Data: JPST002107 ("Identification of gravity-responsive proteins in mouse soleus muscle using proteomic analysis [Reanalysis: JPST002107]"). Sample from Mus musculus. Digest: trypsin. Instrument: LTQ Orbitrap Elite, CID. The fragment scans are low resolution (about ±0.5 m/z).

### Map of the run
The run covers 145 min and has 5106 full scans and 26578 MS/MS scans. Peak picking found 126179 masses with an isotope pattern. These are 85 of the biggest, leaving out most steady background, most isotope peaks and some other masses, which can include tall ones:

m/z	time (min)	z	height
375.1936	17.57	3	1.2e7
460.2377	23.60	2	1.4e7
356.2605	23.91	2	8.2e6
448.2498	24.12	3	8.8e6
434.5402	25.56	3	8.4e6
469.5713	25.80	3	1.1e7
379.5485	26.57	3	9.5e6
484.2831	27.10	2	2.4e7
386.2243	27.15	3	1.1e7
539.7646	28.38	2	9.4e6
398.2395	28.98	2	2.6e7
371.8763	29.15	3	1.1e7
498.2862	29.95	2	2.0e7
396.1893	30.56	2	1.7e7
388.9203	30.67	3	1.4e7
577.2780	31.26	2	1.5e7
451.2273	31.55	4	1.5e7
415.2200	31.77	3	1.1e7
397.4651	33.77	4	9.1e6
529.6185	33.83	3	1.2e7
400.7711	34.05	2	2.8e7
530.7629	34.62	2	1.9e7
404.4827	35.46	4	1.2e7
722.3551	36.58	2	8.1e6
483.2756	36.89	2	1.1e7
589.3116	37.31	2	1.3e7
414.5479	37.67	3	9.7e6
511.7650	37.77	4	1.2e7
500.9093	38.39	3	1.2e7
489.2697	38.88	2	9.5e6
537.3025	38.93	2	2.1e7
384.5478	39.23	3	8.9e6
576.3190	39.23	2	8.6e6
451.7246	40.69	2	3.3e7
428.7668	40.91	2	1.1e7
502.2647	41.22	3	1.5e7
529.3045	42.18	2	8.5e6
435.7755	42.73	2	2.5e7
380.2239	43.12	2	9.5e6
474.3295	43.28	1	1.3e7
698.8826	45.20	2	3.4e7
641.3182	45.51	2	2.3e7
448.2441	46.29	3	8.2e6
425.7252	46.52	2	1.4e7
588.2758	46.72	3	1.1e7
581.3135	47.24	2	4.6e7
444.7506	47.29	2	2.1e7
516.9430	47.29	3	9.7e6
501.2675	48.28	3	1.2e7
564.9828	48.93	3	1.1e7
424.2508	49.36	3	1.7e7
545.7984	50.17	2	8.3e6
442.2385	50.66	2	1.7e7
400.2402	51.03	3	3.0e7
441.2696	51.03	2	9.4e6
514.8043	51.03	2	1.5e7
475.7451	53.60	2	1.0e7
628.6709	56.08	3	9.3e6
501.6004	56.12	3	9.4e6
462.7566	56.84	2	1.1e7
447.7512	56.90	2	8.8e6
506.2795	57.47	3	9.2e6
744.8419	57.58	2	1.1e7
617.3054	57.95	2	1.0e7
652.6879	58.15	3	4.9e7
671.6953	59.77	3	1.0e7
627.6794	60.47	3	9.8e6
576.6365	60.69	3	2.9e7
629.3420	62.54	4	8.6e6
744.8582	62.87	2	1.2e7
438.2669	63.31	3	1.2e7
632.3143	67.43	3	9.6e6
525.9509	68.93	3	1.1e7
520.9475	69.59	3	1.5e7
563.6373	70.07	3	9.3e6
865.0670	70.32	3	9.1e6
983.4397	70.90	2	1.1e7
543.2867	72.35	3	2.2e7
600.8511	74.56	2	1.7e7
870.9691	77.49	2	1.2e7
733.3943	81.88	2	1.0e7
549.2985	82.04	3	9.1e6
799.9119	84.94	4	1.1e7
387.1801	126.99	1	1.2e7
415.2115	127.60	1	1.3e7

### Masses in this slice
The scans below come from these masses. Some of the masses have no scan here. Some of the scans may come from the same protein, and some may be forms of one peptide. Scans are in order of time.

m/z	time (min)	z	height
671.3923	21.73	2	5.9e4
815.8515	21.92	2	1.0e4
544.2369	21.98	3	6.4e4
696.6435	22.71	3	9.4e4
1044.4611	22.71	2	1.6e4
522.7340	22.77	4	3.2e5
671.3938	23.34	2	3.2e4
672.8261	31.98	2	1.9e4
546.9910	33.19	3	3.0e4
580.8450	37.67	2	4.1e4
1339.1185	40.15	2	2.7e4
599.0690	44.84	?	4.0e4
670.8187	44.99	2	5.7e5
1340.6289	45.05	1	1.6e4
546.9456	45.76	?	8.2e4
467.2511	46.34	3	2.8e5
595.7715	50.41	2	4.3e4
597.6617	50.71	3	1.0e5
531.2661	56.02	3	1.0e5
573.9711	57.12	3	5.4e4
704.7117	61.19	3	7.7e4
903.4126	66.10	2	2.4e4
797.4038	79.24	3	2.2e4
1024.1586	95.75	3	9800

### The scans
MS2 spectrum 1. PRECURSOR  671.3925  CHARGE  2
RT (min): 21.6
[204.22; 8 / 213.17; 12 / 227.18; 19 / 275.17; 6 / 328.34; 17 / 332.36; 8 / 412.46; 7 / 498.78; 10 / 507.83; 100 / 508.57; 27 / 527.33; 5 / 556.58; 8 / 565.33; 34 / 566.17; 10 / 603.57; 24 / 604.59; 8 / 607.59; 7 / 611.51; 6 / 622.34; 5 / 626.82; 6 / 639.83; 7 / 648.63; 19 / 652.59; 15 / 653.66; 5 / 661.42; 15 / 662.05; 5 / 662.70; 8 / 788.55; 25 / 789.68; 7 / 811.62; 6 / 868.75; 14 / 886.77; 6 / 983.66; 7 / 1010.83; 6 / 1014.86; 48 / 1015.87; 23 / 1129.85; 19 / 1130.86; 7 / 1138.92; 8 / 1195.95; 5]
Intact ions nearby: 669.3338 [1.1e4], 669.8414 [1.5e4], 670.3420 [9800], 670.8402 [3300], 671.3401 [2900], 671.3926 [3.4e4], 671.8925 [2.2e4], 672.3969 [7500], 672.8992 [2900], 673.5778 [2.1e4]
Marked peaks:
  213.17 b2
  328.34 b3
  332.36 y2
  507.83 y9^2+
  556.58 y10-H2O^2+
  565.33 y10^2+
  603.57 y5
  604.59 y5 isotope
  611.51 b6
  622.34 y11^2+
  662.70 prec-H2O^2+
  788.55 y7
  789.68 y7 isotope
  1010.83 b10
  1014.86 y9
  1015.87 y9 isotope
  1129.85 y10
  1130.86 y10 isotope
  1195.95 b11
Proposed peptides:
#1 VLDPEGKGTIK[Carbamidomethyl]K [tentative]
#2 VLDPEGKGTIKK[Carbamidomethyl] [doubtful]
Source protein: Myosin regulatory light chain 11 (Myl11, P97457), if the peptide is right

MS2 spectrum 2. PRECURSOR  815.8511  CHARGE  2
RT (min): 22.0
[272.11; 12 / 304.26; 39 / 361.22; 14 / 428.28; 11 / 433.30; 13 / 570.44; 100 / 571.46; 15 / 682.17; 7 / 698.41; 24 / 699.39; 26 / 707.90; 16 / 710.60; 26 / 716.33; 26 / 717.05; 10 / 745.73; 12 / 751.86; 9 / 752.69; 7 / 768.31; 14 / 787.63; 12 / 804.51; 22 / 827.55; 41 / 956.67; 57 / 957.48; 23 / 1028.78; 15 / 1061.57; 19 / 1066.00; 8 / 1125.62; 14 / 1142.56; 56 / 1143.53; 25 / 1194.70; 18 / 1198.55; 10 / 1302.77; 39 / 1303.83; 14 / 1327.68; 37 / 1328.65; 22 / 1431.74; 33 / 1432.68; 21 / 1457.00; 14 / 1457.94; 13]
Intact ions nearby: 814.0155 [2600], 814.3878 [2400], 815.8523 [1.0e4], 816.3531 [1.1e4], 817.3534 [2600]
Marked peaks:
  304.26 y2
  433.30 y3
  570.44 y4
  571.46 y4 isotope
  699.39 y5
  716.33 y10^2+
  804.51 b6
  827.55 y6
  956.67 y7
  957.48 y7 isotope
  1061.57 b8
  1125.62 y8-NH3
  1142.56 y8
  1143.53 y8 isotope
  1198.55 b9
  1302.77 y9
  1303.83 y9 isotope
  1327.68 b10
  1328.65 b10 isotope
  1431.74 y10
  1432.68 y10 isotope
Proposed peptides:
#1 AKEC[Carbamidomethyl]WEQEHEER [confident]
Source protein: Troponin I, slow skeletal muscle (Tnni1, Q9WUZ5)

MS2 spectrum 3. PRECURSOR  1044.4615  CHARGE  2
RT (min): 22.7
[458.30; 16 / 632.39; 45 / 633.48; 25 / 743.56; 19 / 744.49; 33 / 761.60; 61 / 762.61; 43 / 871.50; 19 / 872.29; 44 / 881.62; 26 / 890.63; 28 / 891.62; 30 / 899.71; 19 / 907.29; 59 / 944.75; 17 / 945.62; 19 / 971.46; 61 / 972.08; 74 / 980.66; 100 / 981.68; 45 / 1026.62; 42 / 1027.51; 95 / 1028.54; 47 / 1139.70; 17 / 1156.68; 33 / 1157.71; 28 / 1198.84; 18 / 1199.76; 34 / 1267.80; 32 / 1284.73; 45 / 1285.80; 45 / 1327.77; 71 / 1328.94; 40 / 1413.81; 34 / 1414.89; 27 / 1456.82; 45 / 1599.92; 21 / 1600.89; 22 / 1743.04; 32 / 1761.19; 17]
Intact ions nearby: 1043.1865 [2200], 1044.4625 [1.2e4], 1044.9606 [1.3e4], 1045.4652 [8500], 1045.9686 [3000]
Relative to scan 2, this peptide measures about 457.22 Da heavier. Shared peaks include scan 2's b9 and b10. Shifted by that mass: scan 2's y2 to 761.60 (y6 here), y3 to 890.63 (y7 here), y4 to 1027.51 (y8 here), y5 to 1156.68 (y9 here), y6 to 1284.73 (y10 here).
Marked peaks:
  458.30 y4-H2O
  632.39 y5
  743.56 y6-H2O
  761.60 y6
  871.50 b13^2+ or y13-H2O^2+
  890.63 y7
  907.29 b14^2+
  1027.51 y8
  1028.54 y8 isotope
  1139.70 y9-NH3
  1156.68 y9
  1157.71 y9 isotope
  1198.84 b9
  1284.73 y10
  1285.80 y10 isotope
  1327.77 b10
  1328.94 b10 isotope
  1413.81 y11
  1414.89 y11 isotope
  1456.82 b11
  1599.92 y12
  1600.89 y12 isotope
Proposed peptides:
#1 AKEC[Carbamidomethyl]WEQEHEEREAEK [confident]
Source protein: Troponin I, slow skeletal muscle (Tnni1, Q9WUZ5)

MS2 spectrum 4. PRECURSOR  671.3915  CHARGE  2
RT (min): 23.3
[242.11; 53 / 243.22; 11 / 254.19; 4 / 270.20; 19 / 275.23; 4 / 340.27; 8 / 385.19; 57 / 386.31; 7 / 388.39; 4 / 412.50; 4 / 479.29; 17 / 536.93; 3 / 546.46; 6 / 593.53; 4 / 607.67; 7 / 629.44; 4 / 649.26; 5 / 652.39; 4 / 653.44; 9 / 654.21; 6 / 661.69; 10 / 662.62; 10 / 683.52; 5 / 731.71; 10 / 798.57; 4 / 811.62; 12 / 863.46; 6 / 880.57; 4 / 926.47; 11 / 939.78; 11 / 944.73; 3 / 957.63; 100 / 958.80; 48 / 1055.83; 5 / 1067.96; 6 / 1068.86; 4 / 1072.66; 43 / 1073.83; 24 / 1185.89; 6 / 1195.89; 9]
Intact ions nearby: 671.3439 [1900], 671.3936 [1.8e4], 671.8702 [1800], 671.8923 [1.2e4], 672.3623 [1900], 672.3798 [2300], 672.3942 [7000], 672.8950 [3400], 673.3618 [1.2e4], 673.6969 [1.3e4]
Marked peaks:
  242.11 a2
  270.20 b2
  275.23 y2
  385.19 b3
  386.31 b3 isotope
  388.39 y3
  479.29 y9^2+
  536.93 y10^2+
  546.46 y5
  731.71 y7
  939.78 y9-H2O
  957.63 y9
  958.80 y9 isotope
  1072.66 y10
  1073.83 y10 isotope
  1185.89 y11
  1195.89 b11
Proposed peptides:
#1 [Carbamidomethyl]-VLDPEGKGTIKK [leaning]
Source protein: Myosin regulatory light chain 11 (Myl11, P97457), if the peptide is right

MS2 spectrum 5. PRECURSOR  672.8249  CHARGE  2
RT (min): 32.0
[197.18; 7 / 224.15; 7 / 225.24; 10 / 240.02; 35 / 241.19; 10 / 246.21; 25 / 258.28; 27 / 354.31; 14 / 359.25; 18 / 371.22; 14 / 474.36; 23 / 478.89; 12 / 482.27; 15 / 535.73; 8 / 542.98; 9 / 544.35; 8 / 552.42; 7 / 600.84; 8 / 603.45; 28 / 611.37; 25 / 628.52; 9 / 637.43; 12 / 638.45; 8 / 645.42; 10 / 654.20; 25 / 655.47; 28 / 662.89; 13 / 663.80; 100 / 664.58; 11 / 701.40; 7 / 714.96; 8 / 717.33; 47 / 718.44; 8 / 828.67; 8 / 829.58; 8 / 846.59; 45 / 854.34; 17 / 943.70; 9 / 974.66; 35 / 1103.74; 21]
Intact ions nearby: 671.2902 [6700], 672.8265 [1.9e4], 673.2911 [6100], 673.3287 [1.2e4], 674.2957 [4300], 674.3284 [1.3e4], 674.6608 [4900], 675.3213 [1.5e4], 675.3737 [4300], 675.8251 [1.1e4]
Marked peaks:
  224.15 b2-H2O
  225.24 b2-NH3
  246.21 y2
  354.31 b3-NH3
  359.25 y3
  371.22 b3
  474.36 y4
  482.27 b4-NH3
  552.42 y9^2+
  603.45 y5
  611.37 b5-NH3
  628.52 b5
  663.80 prec-H2O^2+
  717.33 y6
  718.44 y6 isotope
  846.59 y7
  854.34 b7-NH3
  974.66 y8
  1103.74 y9
Proposed peptides:
#1 QLEQENEDLAR [confident]
Source protein: Myocilin (Myoc, O70624)

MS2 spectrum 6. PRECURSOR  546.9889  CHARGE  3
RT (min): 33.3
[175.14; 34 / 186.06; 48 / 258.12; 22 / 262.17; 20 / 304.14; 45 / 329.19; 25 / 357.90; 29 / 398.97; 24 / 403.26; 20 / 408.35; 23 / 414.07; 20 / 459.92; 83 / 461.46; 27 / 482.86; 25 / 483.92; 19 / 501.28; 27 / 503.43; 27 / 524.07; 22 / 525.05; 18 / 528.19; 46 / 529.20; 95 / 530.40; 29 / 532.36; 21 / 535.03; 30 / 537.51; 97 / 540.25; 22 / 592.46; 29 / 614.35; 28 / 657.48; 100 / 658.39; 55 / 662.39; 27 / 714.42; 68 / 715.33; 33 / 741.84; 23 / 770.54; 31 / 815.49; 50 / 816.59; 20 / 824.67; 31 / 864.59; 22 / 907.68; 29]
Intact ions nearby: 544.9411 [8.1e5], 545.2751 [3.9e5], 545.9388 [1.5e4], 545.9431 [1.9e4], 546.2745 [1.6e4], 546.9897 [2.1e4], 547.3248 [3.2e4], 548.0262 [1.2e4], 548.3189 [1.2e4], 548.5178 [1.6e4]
Marked peaks:
  329.19 y5^2+
  357.90 y6^2+
  408.35 y7^2+
  461.46 y3 or y12^3+
  482.86 b10-H2O^2+
  540.25 b11^2+
  614.35 b6
  657.48 y5
  658.39 y5 isotope
  714.42 y6
  715.33 y6 isotope
  741.84 y13^2+
  770.54 y14^2+
  815.49 y7
  816.59 y7 isotope
  824.67 b8
Proposed peptides:
#1 VGTTRVPLTGPVK[Carbamidomethyl]EK [tentative]
#2 VGTTRVPLTGPVKE[Carbamidomethyl]K [doubtful]
Source protein: Sarcoplasmic/endoplasmic reticulum calcium ATPase 1 (Atp2a1, Q8R429), if the peptide is right

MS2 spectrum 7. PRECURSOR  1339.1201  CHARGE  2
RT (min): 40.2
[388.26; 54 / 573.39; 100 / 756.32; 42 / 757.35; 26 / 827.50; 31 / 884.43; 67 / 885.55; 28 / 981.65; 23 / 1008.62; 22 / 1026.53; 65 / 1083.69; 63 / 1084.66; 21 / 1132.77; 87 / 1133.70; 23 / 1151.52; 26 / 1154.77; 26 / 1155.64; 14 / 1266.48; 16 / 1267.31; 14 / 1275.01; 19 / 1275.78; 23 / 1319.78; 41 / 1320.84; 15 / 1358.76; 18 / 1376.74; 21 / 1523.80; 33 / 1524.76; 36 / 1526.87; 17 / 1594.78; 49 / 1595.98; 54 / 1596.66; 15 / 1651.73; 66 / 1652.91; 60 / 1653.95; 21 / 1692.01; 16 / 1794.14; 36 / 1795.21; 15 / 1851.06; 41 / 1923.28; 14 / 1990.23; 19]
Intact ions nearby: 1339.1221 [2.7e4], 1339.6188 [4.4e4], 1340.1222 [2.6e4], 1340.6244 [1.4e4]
Marked peaks:
  388.26 y4
  573.39 y6
  756.32 b8
  757.35 b8 isotope
  827.50 b9
  884.43 b10
  885.55 b10 isotope
  981.65 b11
  1008.62 y11-H2O
  1026.53 y11
  1083.69 y12
  1084.66 y12 isotope
  1132.77 y25^2+
  1151.52 b13
  1154.77 y13
  1155.64 y13 isotope
  1266.48 b29^2+ or y28-H2O^2+
  1275.01 y28^2+
  1319.78 b15
  1320.84 b15 isotope
  1358.76 y15
  1376.74 b16
  1523.80 b17
  1524.76 b17 isotope
  1526.87 y17
  1594.78 b18
  1651.73 b19
  1652.91 b19 isotope
  1794.14 y20
  1795.21 y20 isotope
  1851.06 y21
  1990.23 b23
Proposed peptides:
#1 GAP[Oxidation]GDRGEAGPP[Oxidation]GPAGFAGPP[Oxidation]GADGQP[Oxidation]GAK [leaning]
Source protein: Collagen alpha-1(I) chain (Col1a1, P11087), if the peptide is right

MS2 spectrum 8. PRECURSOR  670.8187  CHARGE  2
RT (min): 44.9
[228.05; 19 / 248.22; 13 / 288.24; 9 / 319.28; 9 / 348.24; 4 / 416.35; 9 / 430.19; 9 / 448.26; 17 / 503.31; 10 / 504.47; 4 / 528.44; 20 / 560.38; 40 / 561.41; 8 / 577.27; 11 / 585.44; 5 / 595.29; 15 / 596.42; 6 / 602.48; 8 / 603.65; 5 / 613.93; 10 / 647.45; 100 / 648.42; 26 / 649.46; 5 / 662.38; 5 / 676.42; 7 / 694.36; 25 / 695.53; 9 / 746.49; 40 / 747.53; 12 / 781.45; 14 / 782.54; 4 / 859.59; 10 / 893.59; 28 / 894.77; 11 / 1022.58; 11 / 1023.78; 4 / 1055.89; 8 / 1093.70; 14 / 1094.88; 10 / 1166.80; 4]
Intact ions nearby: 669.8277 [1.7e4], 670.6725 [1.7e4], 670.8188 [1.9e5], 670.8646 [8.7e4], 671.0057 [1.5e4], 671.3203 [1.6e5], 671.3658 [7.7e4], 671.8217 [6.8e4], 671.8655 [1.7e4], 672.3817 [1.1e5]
Marked peaks:
  248.22 b2
  288.24 y2
  319.28 b3
  416.35 y3
  430.19 b4-H2O
  448.26 b4
  503.31 y4
  504.47 y4 isotope
  560.38 y5
  561.41 y5 isotope
  577.27 b5-H2O
  595.29 b5
  596.42 b5 isotope
  647.45 y6
  648.42 y6 isotope
  676.42 b6-H2O
  694.36 b6
  695.53 b6 isotope
  746.49 y7
  747.53 y7 isotope
  781.45 b7
  782.54 b7 isotope
  893.59 y8
  894.77 y8 isotope
  1022.58 y9
  1093.70 y10
  1094.88 y10 isotope
Proposed peptides:
#1 SC[Carbamidomethyl]AEFVSGSQLR [confident]
Source protein: ATP synthase peripheral stalk subunit d, mitochondrial (Atp5pd, Q9DCX2)

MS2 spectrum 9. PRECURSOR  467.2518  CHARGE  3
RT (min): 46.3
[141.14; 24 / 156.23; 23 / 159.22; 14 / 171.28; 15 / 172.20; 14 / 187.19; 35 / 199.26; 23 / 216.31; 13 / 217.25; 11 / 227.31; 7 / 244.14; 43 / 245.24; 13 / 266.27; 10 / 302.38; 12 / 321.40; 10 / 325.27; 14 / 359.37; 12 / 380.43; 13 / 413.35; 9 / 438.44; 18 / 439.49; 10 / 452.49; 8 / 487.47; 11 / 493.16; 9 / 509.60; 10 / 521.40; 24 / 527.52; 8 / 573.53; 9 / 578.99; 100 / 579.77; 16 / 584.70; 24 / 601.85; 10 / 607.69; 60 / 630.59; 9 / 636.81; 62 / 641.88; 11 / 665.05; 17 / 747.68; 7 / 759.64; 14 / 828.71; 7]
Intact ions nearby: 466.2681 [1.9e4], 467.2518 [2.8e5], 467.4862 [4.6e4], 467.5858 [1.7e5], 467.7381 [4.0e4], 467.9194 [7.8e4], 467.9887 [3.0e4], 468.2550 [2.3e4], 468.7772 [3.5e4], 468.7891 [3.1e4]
Marked peaks: none made
Proposed peptides: unknown

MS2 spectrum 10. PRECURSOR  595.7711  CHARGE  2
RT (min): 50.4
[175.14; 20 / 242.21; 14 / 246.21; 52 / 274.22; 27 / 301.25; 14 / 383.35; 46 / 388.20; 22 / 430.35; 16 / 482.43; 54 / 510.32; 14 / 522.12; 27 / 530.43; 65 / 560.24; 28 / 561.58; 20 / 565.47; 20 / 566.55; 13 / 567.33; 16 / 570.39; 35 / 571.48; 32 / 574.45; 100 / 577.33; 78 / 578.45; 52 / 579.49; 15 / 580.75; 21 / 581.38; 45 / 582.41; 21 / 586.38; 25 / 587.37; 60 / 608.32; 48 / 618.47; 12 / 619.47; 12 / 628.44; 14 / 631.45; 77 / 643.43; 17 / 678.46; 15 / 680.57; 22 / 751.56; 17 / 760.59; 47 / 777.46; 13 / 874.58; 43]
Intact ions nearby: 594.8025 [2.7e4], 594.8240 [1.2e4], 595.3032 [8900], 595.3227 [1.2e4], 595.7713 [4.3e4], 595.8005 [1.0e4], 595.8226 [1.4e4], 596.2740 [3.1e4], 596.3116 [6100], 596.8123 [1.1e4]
Marked peaks:
  175.14 y1
  246.21 y2
  383.35 y3
  530.43 y4
  560.24 b4
  631.45 y5
  643.43 b5-H2O
  760.59 y6
  874.58 y7
Proposed peptides:
#1 [Carbamyl]-SWNETFHAR [fairly confident]
Source protein: ATP synthase peripheral stalk subunit d, mitochondrial (Atp5pd, Q9DCX2)

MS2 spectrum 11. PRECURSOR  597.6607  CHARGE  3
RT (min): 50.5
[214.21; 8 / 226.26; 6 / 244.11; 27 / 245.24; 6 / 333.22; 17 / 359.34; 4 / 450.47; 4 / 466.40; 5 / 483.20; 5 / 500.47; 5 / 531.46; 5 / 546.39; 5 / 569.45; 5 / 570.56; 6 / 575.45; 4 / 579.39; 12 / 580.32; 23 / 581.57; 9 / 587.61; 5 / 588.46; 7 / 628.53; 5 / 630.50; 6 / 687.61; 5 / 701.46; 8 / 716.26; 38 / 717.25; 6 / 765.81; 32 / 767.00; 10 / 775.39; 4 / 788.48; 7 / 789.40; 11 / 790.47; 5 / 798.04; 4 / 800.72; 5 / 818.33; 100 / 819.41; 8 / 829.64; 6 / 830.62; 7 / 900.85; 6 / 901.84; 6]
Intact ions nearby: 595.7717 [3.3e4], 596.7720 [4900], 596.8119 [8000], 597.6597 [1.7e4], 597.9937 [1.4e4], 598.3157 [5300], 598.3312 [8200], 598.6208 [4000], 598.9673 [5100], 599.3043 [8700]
Marked peaks:
  214.21 b3
  333.22 a4
  531.46 b6
  569.45 y6-H2O
  587.61 y6
  630.50 b7
  687.61 y13^2+
  716.26 y14^2+
  789.40 y15^2+
  818.33 y16^2+
  830.62 y8
Proposed peptides:
#1 GVGFGLVDSEKDAAVAKK [fairly confident]
Source protein: Calsequestrin-1 (Casq1, O09165)

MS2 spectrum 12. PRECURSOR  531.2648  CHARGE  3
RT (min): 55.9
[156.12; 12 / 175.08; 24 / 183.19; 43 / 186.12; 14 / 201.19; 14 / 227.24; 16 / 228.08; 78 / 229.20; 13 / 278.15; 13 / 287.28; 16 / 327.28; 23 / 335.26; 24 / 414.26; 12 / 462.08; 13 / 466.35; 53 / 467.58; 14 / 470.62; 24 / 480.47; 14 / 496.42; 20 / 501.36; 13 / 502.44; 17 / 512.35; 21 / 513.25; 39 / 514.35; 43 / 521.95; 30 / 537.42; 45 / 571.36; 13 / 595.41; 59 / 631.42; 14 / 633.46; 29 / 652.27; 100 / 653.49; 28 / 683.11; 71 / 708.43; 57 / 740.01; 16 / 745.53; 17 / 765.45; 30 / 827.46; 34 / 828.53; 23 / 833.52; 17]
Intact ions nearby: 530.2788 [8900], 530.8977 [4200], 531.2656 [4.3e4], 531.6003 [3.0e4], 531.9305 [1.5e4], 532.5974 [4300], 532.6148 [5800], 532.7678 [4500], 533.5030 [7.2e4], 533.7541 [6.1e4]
Marked peaks:
  228.08 b2 or b4^2+
  327.28 b3
  335.26 y2
  414.26 b7^2+
  466.35 y3
  512.35 y8^2+
  537.42 y4
  633.46 y10^2+
  652.27 y5
  683.11 y11^2+
  740.01 y12^2+
  765.45 y6
  827.46 b7
  828.53 b7 isotope
Proposed peptides:
#1 LNVKNEELDAMM[Carbamidomethyl]K [doubtful]
#2 LNVKNEELDAM[Carbamidomethyl]MK [doubtful]
#3 LNVKNEELDAMMK[Carbamidomethyl] [doubtful]
Source protein: Myosin regulatory light chain 11 (Myl11, P97457), if the peptide is right

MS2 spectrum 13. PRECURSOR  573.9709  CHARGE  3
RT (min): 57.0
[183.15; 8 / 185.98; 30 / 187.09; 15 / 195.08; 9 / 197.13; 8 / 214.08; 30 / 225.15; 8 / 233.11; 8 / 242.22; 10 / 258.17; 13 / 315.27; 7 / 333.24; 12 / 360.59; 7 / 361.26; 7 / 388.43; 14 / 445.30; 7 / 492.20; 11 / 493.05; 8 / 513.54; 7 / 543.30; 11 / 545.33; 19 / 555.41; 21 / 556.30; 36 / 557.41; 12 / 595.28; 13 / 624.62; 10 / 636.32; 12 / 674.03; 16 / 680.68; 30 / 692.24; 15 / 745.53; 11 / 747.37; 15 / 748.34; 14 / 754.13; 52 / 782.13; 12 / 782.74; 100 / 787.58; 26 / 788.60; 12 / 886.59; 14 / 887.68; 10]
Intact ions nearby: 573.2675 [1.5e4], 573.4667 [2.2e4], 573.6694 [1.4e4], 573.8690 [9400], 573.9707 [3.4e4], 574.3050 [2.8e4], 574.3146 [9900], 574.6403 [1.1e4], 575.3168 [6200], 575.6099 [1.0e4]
Marked peaks:
  195.08 y4^2+
  214.08 b3
  361.26 b4
  388.43 y4
  513.54 b6-H2O
  555.41 y16^3+
  595.28 y11^2+
  680.68 y13^2+
  745.53 b8
  754.13 y14^2+
  782.74 y15^2+
  787.58 b16^2+
Proposed peptides:
#1 GVGFGLVDSEK[Carbamidomethyl]DAAVAK [tentative]
#2 GVGFGLVDSE[Carbamidomethyl]KDAAVAK [doubtful]
#3 GVGFGLVD[Carbamidomethyl]SEKDAAVAK [doubtful]
#4 GVGFGLVDSEKD[Carbamidomethyl]AAVAK [doubtful]
Source protein: Calsequestrin-1 (Casq1, O09165), if the peptide is right

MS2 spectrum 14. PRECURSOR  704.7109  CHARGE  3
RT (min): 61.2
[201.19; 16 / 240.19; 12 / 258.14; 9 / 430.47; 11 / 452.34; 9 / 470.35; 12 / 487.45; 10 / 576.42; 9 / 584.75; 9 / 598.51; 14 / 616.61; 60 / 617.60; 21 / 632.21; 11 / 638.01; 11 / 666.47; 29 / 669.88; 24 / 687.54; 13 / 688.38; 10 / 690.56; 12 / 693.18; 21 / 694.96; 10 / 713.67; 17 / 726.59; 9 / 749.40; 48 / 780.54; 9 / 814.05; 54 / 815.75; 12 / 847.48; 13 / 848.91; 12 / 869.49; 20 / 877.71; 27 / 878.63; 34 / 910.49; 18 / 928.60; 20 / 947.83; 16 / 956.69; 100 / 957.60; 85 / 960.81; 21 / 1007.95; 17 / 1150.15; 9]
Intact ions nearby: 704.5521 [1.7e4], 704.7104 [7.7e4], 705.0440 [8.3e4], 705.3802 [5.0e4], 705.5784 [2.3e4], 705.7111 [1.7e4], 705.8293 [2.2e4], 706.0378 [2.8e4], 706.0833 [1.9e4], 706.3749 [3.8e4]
Marked peaks:
  201.19 b2
  240.19 b3-H2O
  258.14 b3 or y4^2+
  470.35 b5-NH3 or y13-H2O^3+
  487.45 b5
  598.51 b6-H2O
  616.61 b6
  617.60 b6 isotope
  687.54 b7
  713.67 y13^2+
  749.40 y14^2+
  877.71 y16^2+
  947.83 y18-H2O^2+
  956.69 y18^2+
  960.81 b19-H2O^2+
Proposed peptides:
#1 VTGTQEAQEGLQGQLGALRR [fairly confident]
Source protein: Myocilin (Myoc, O70624)

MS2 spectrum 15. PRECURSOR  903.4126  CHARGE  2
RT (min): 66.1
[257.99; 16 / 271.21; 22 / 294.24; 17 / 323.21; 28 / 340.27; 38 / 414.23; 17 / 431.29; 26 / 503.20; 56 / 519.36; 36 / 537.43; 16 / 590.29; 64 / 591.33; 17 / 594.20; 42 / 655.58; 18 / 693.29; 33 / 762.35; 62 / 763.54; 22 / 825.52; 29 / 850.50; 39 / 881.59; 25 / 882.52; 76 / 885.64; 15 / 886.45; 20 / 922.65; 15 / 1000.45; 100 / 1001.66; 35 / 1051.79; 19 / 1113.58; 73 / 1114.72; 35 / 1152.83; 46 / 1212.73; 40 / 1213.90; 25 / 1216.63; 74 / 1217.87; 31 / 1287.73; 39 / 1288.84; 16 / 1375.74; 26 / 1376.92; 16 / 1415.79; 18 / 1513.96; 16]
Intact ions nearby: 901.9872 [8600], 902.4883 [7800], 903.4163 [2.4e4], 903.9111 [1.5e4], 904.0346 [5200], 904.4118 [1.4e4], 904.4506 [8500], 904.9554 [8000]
Marked peaks:
  271.21 b2
  414.23 b3-NH3
  431.29 b3
  519.36 y4
  590.29 y5
  591.33 y5 isotope
  594.20 b4
  693.29 b5
  762.35 y7
  763.54 y7 isotope
  881.59 y8-H2O
  1000.45 y9
  1113.58 y10
  1114.72 y10 isotope
  1212.73 y11
  1213.90 y11 isotope
  1216.63 b10
  1287.73 b11
  1288.84 b11 isotope
  1375.74 y12
  1376.92 y12 isotope
  1415.79 b12
Proposed peptides:
#1 [Carbamyl]-NIC[Carbamidomethyl]YVITHGDAKDQE [fairly confident]
Source protein: Myosin regulatory light chain 11 (Myl11, P97457)

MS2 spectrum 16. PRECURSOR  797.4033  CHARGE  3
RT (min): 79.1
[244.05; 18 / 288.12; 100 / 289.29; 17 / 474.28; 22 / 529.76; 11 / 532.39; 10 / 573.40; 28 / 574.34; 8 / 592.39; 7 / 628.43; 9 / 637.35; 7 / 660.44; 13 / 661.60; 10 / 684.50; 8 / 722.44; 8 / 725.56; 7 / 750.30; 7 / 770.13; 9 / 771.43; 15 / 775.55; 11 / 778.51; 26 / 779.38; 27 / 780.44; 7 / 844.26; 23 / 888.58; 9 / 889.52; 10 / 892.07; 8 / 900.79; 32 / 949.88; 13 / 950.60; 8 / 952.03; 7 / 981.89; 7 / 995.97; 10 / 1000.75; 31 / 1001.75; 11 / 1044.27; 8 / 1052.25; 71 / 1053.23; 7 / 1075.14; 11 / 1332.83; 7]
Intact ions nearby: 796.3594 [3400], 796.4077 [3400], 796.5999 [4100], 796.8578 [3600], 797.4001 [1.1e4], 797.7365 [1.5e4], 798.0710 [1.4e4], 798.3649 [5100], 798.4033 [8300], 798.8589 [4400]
Marked peaks:
  244.05 b2
  288.12 y2
  474.28 b4-H2O or b8^2+
  529.76 y9^2+
  532.39 y4
  573.40 b5-H2O
  574.34 b5-H2O isotope
  660.44 y5
  722.44 y12^2+
  775.55 y6
  844.26 y14^2+
  888.58 y7
  900.79 y15^2+
  949.88 y16^2+
  1000.75 y17^2+
  1052.25 b18^2+
  1332.83 b11
Proposed peptides:
#1 [Carbamyl]-EAFTVIDQNRDGIIDKEDLR [fairly confident]
Source protein: Myosin regulatory light chain 11 (Myl11, P97457)

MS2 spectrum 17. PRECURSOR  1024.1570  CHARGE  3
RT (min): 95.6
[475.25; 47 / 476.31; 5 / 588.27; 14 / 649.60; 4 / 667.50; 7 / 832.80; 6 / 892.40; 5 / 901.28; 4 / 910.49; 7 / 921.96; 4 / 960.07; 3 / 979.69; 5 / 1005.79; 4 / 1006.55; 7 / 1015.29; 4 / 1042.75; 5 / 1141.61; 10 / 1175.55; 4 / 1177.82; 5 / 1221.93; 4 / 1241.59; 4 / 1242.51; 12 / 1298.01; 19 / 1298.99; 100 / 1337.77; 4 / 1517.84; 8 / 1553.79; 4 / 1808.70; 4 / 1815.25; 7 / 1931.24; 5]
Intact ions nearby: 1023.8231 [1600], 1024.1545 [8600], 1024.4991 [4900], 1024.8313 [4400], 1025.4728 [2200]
Marked peaks:
  475.25 y4
  476.31 y4 isotope
  588.27 y5
  979.69 b25^3+
  1042.75 b9
  1141.61 y10
  1177.82 b20^2+
  1241.59 b21^2+
  1298.01 b22^2+
  1337.77 b23-H2O^2+
Proposed peptides:
#1 YREVNGLPIMESNYFDPSKIQLPEDD via the M+1 peak [tentative]
Source protein: NADH dehydrogenase [ubiquinone] 1 beta subcomplex subunit 11, mitochondrial (Ndufb11, O09111), if the peptide is right

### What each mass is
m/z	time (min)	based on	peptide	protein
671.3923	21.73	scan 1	VLDPEGKGTIK[Carbamidomethyl]K (only a guess)	Myl11, if the peptide is right
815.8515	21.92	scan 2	AKEC[Carbamidomethyl]WEQEHEER	Tnni1
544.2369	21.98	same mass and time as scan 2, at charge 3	AKEC[Carbamidomethyl]WEQEHEER	Tnni1
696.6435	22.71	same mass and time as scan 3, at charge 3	AKEC[Carbamidomethyl]WEQEHEEREAEK	Tnni1
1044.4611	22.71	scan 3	AKEC[Carbamidomethyl]WEQEHEEREAEK	Tnni1
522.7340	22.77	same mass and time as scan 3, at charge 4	AKEC[Carbamidomethyl]WEQEHEEREAEK	Tnni1
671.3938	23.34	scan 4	[Carbamidomethyl]-VLDPEGKGTIKK (uncertain)	Myl11, if the peptide is right
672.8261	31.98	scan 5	QLEQENEDLAR	Myoc
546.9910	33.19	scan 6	VGTTRVPLTGPVK[Carbamidomethyl]EK (uncertain)	Atp2a1, if the peptide is right
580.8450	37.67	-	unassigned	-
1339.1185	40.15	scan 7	GAP[Oxidation]GDRGEAGPP[Oxidation]GPAGFAGPP[Oxidation]GADGQP[Oxidation]GAK (uncertain)	Col1a1, if the peptide is right
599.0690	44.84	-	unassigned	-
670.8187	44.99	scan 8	SC[Carbamidomethyl]AEFVSGSQLR	Atp5pd
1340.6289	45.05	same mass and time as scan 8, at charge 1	SC[Carbamidomethyl]AEFVSGSQLR	Atp5pd
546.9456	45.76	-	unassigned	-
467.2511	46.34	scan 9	unassigned	-
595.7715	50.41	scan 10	[Carbamyl]-SWNETFHAR	Atp5pd
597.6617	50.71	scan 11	GVGFGLVDSEKDAAVAKK	Casq1
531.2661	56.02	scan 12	LNVKNEELDAMM[Carbamidomethyl]K (only a guess)	Myl11, if the peptide is right
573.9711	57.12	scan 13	GVGFGLVDSEK[Carbamidomethyl]DAAVAK (only a guess)	Casq1, if the peptide is right
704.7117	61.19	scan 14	VTGTQEAQEGLQGQLGALRR	Myoc
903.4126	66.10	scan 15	[Carbamyl]-NIC[Carbamidomethyl]YVITHGDAKDQE	Myl11
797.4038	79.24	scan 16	[Carbamyl]-EAFTVIDQNRDGIIDKEDLR	Myl11
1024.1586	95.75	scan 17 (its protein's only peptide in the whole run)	YREVNGLPIMESNYFDPSKIQLPEDD via the M+1 peak (uncertain)	Ndufb11, if the peptide is right (rests on one peptide)

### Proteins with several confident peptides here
- Scans 2 and 3: 2 peptides of Troponin I, slow skeletal muscle (Tnni1, Q9WUZ5). These scans cover residues 26-41 of its 187 residues.
- Scans 5 and 14: 2 peptides of Myocilin (Myoc, O70624). These scans cover residues 93-112 and 144-154 of its 490 residues.
- Scans 8 and 10: 2 peptides of ATP synthase peripheral stalk subunit d, mitochondrial (Atp5pd, Q9DCX2). These scans cover residues 33-41 and 100-111 of its 161 residues.
- Scans 15 and 16: 2 peptides of Myosin regulatory light chain 11 (Myl11, P97457). These scans cover residues 32-51 and 155-169 of its 169 residues. Scans 1, 4 and 12 may belong here too.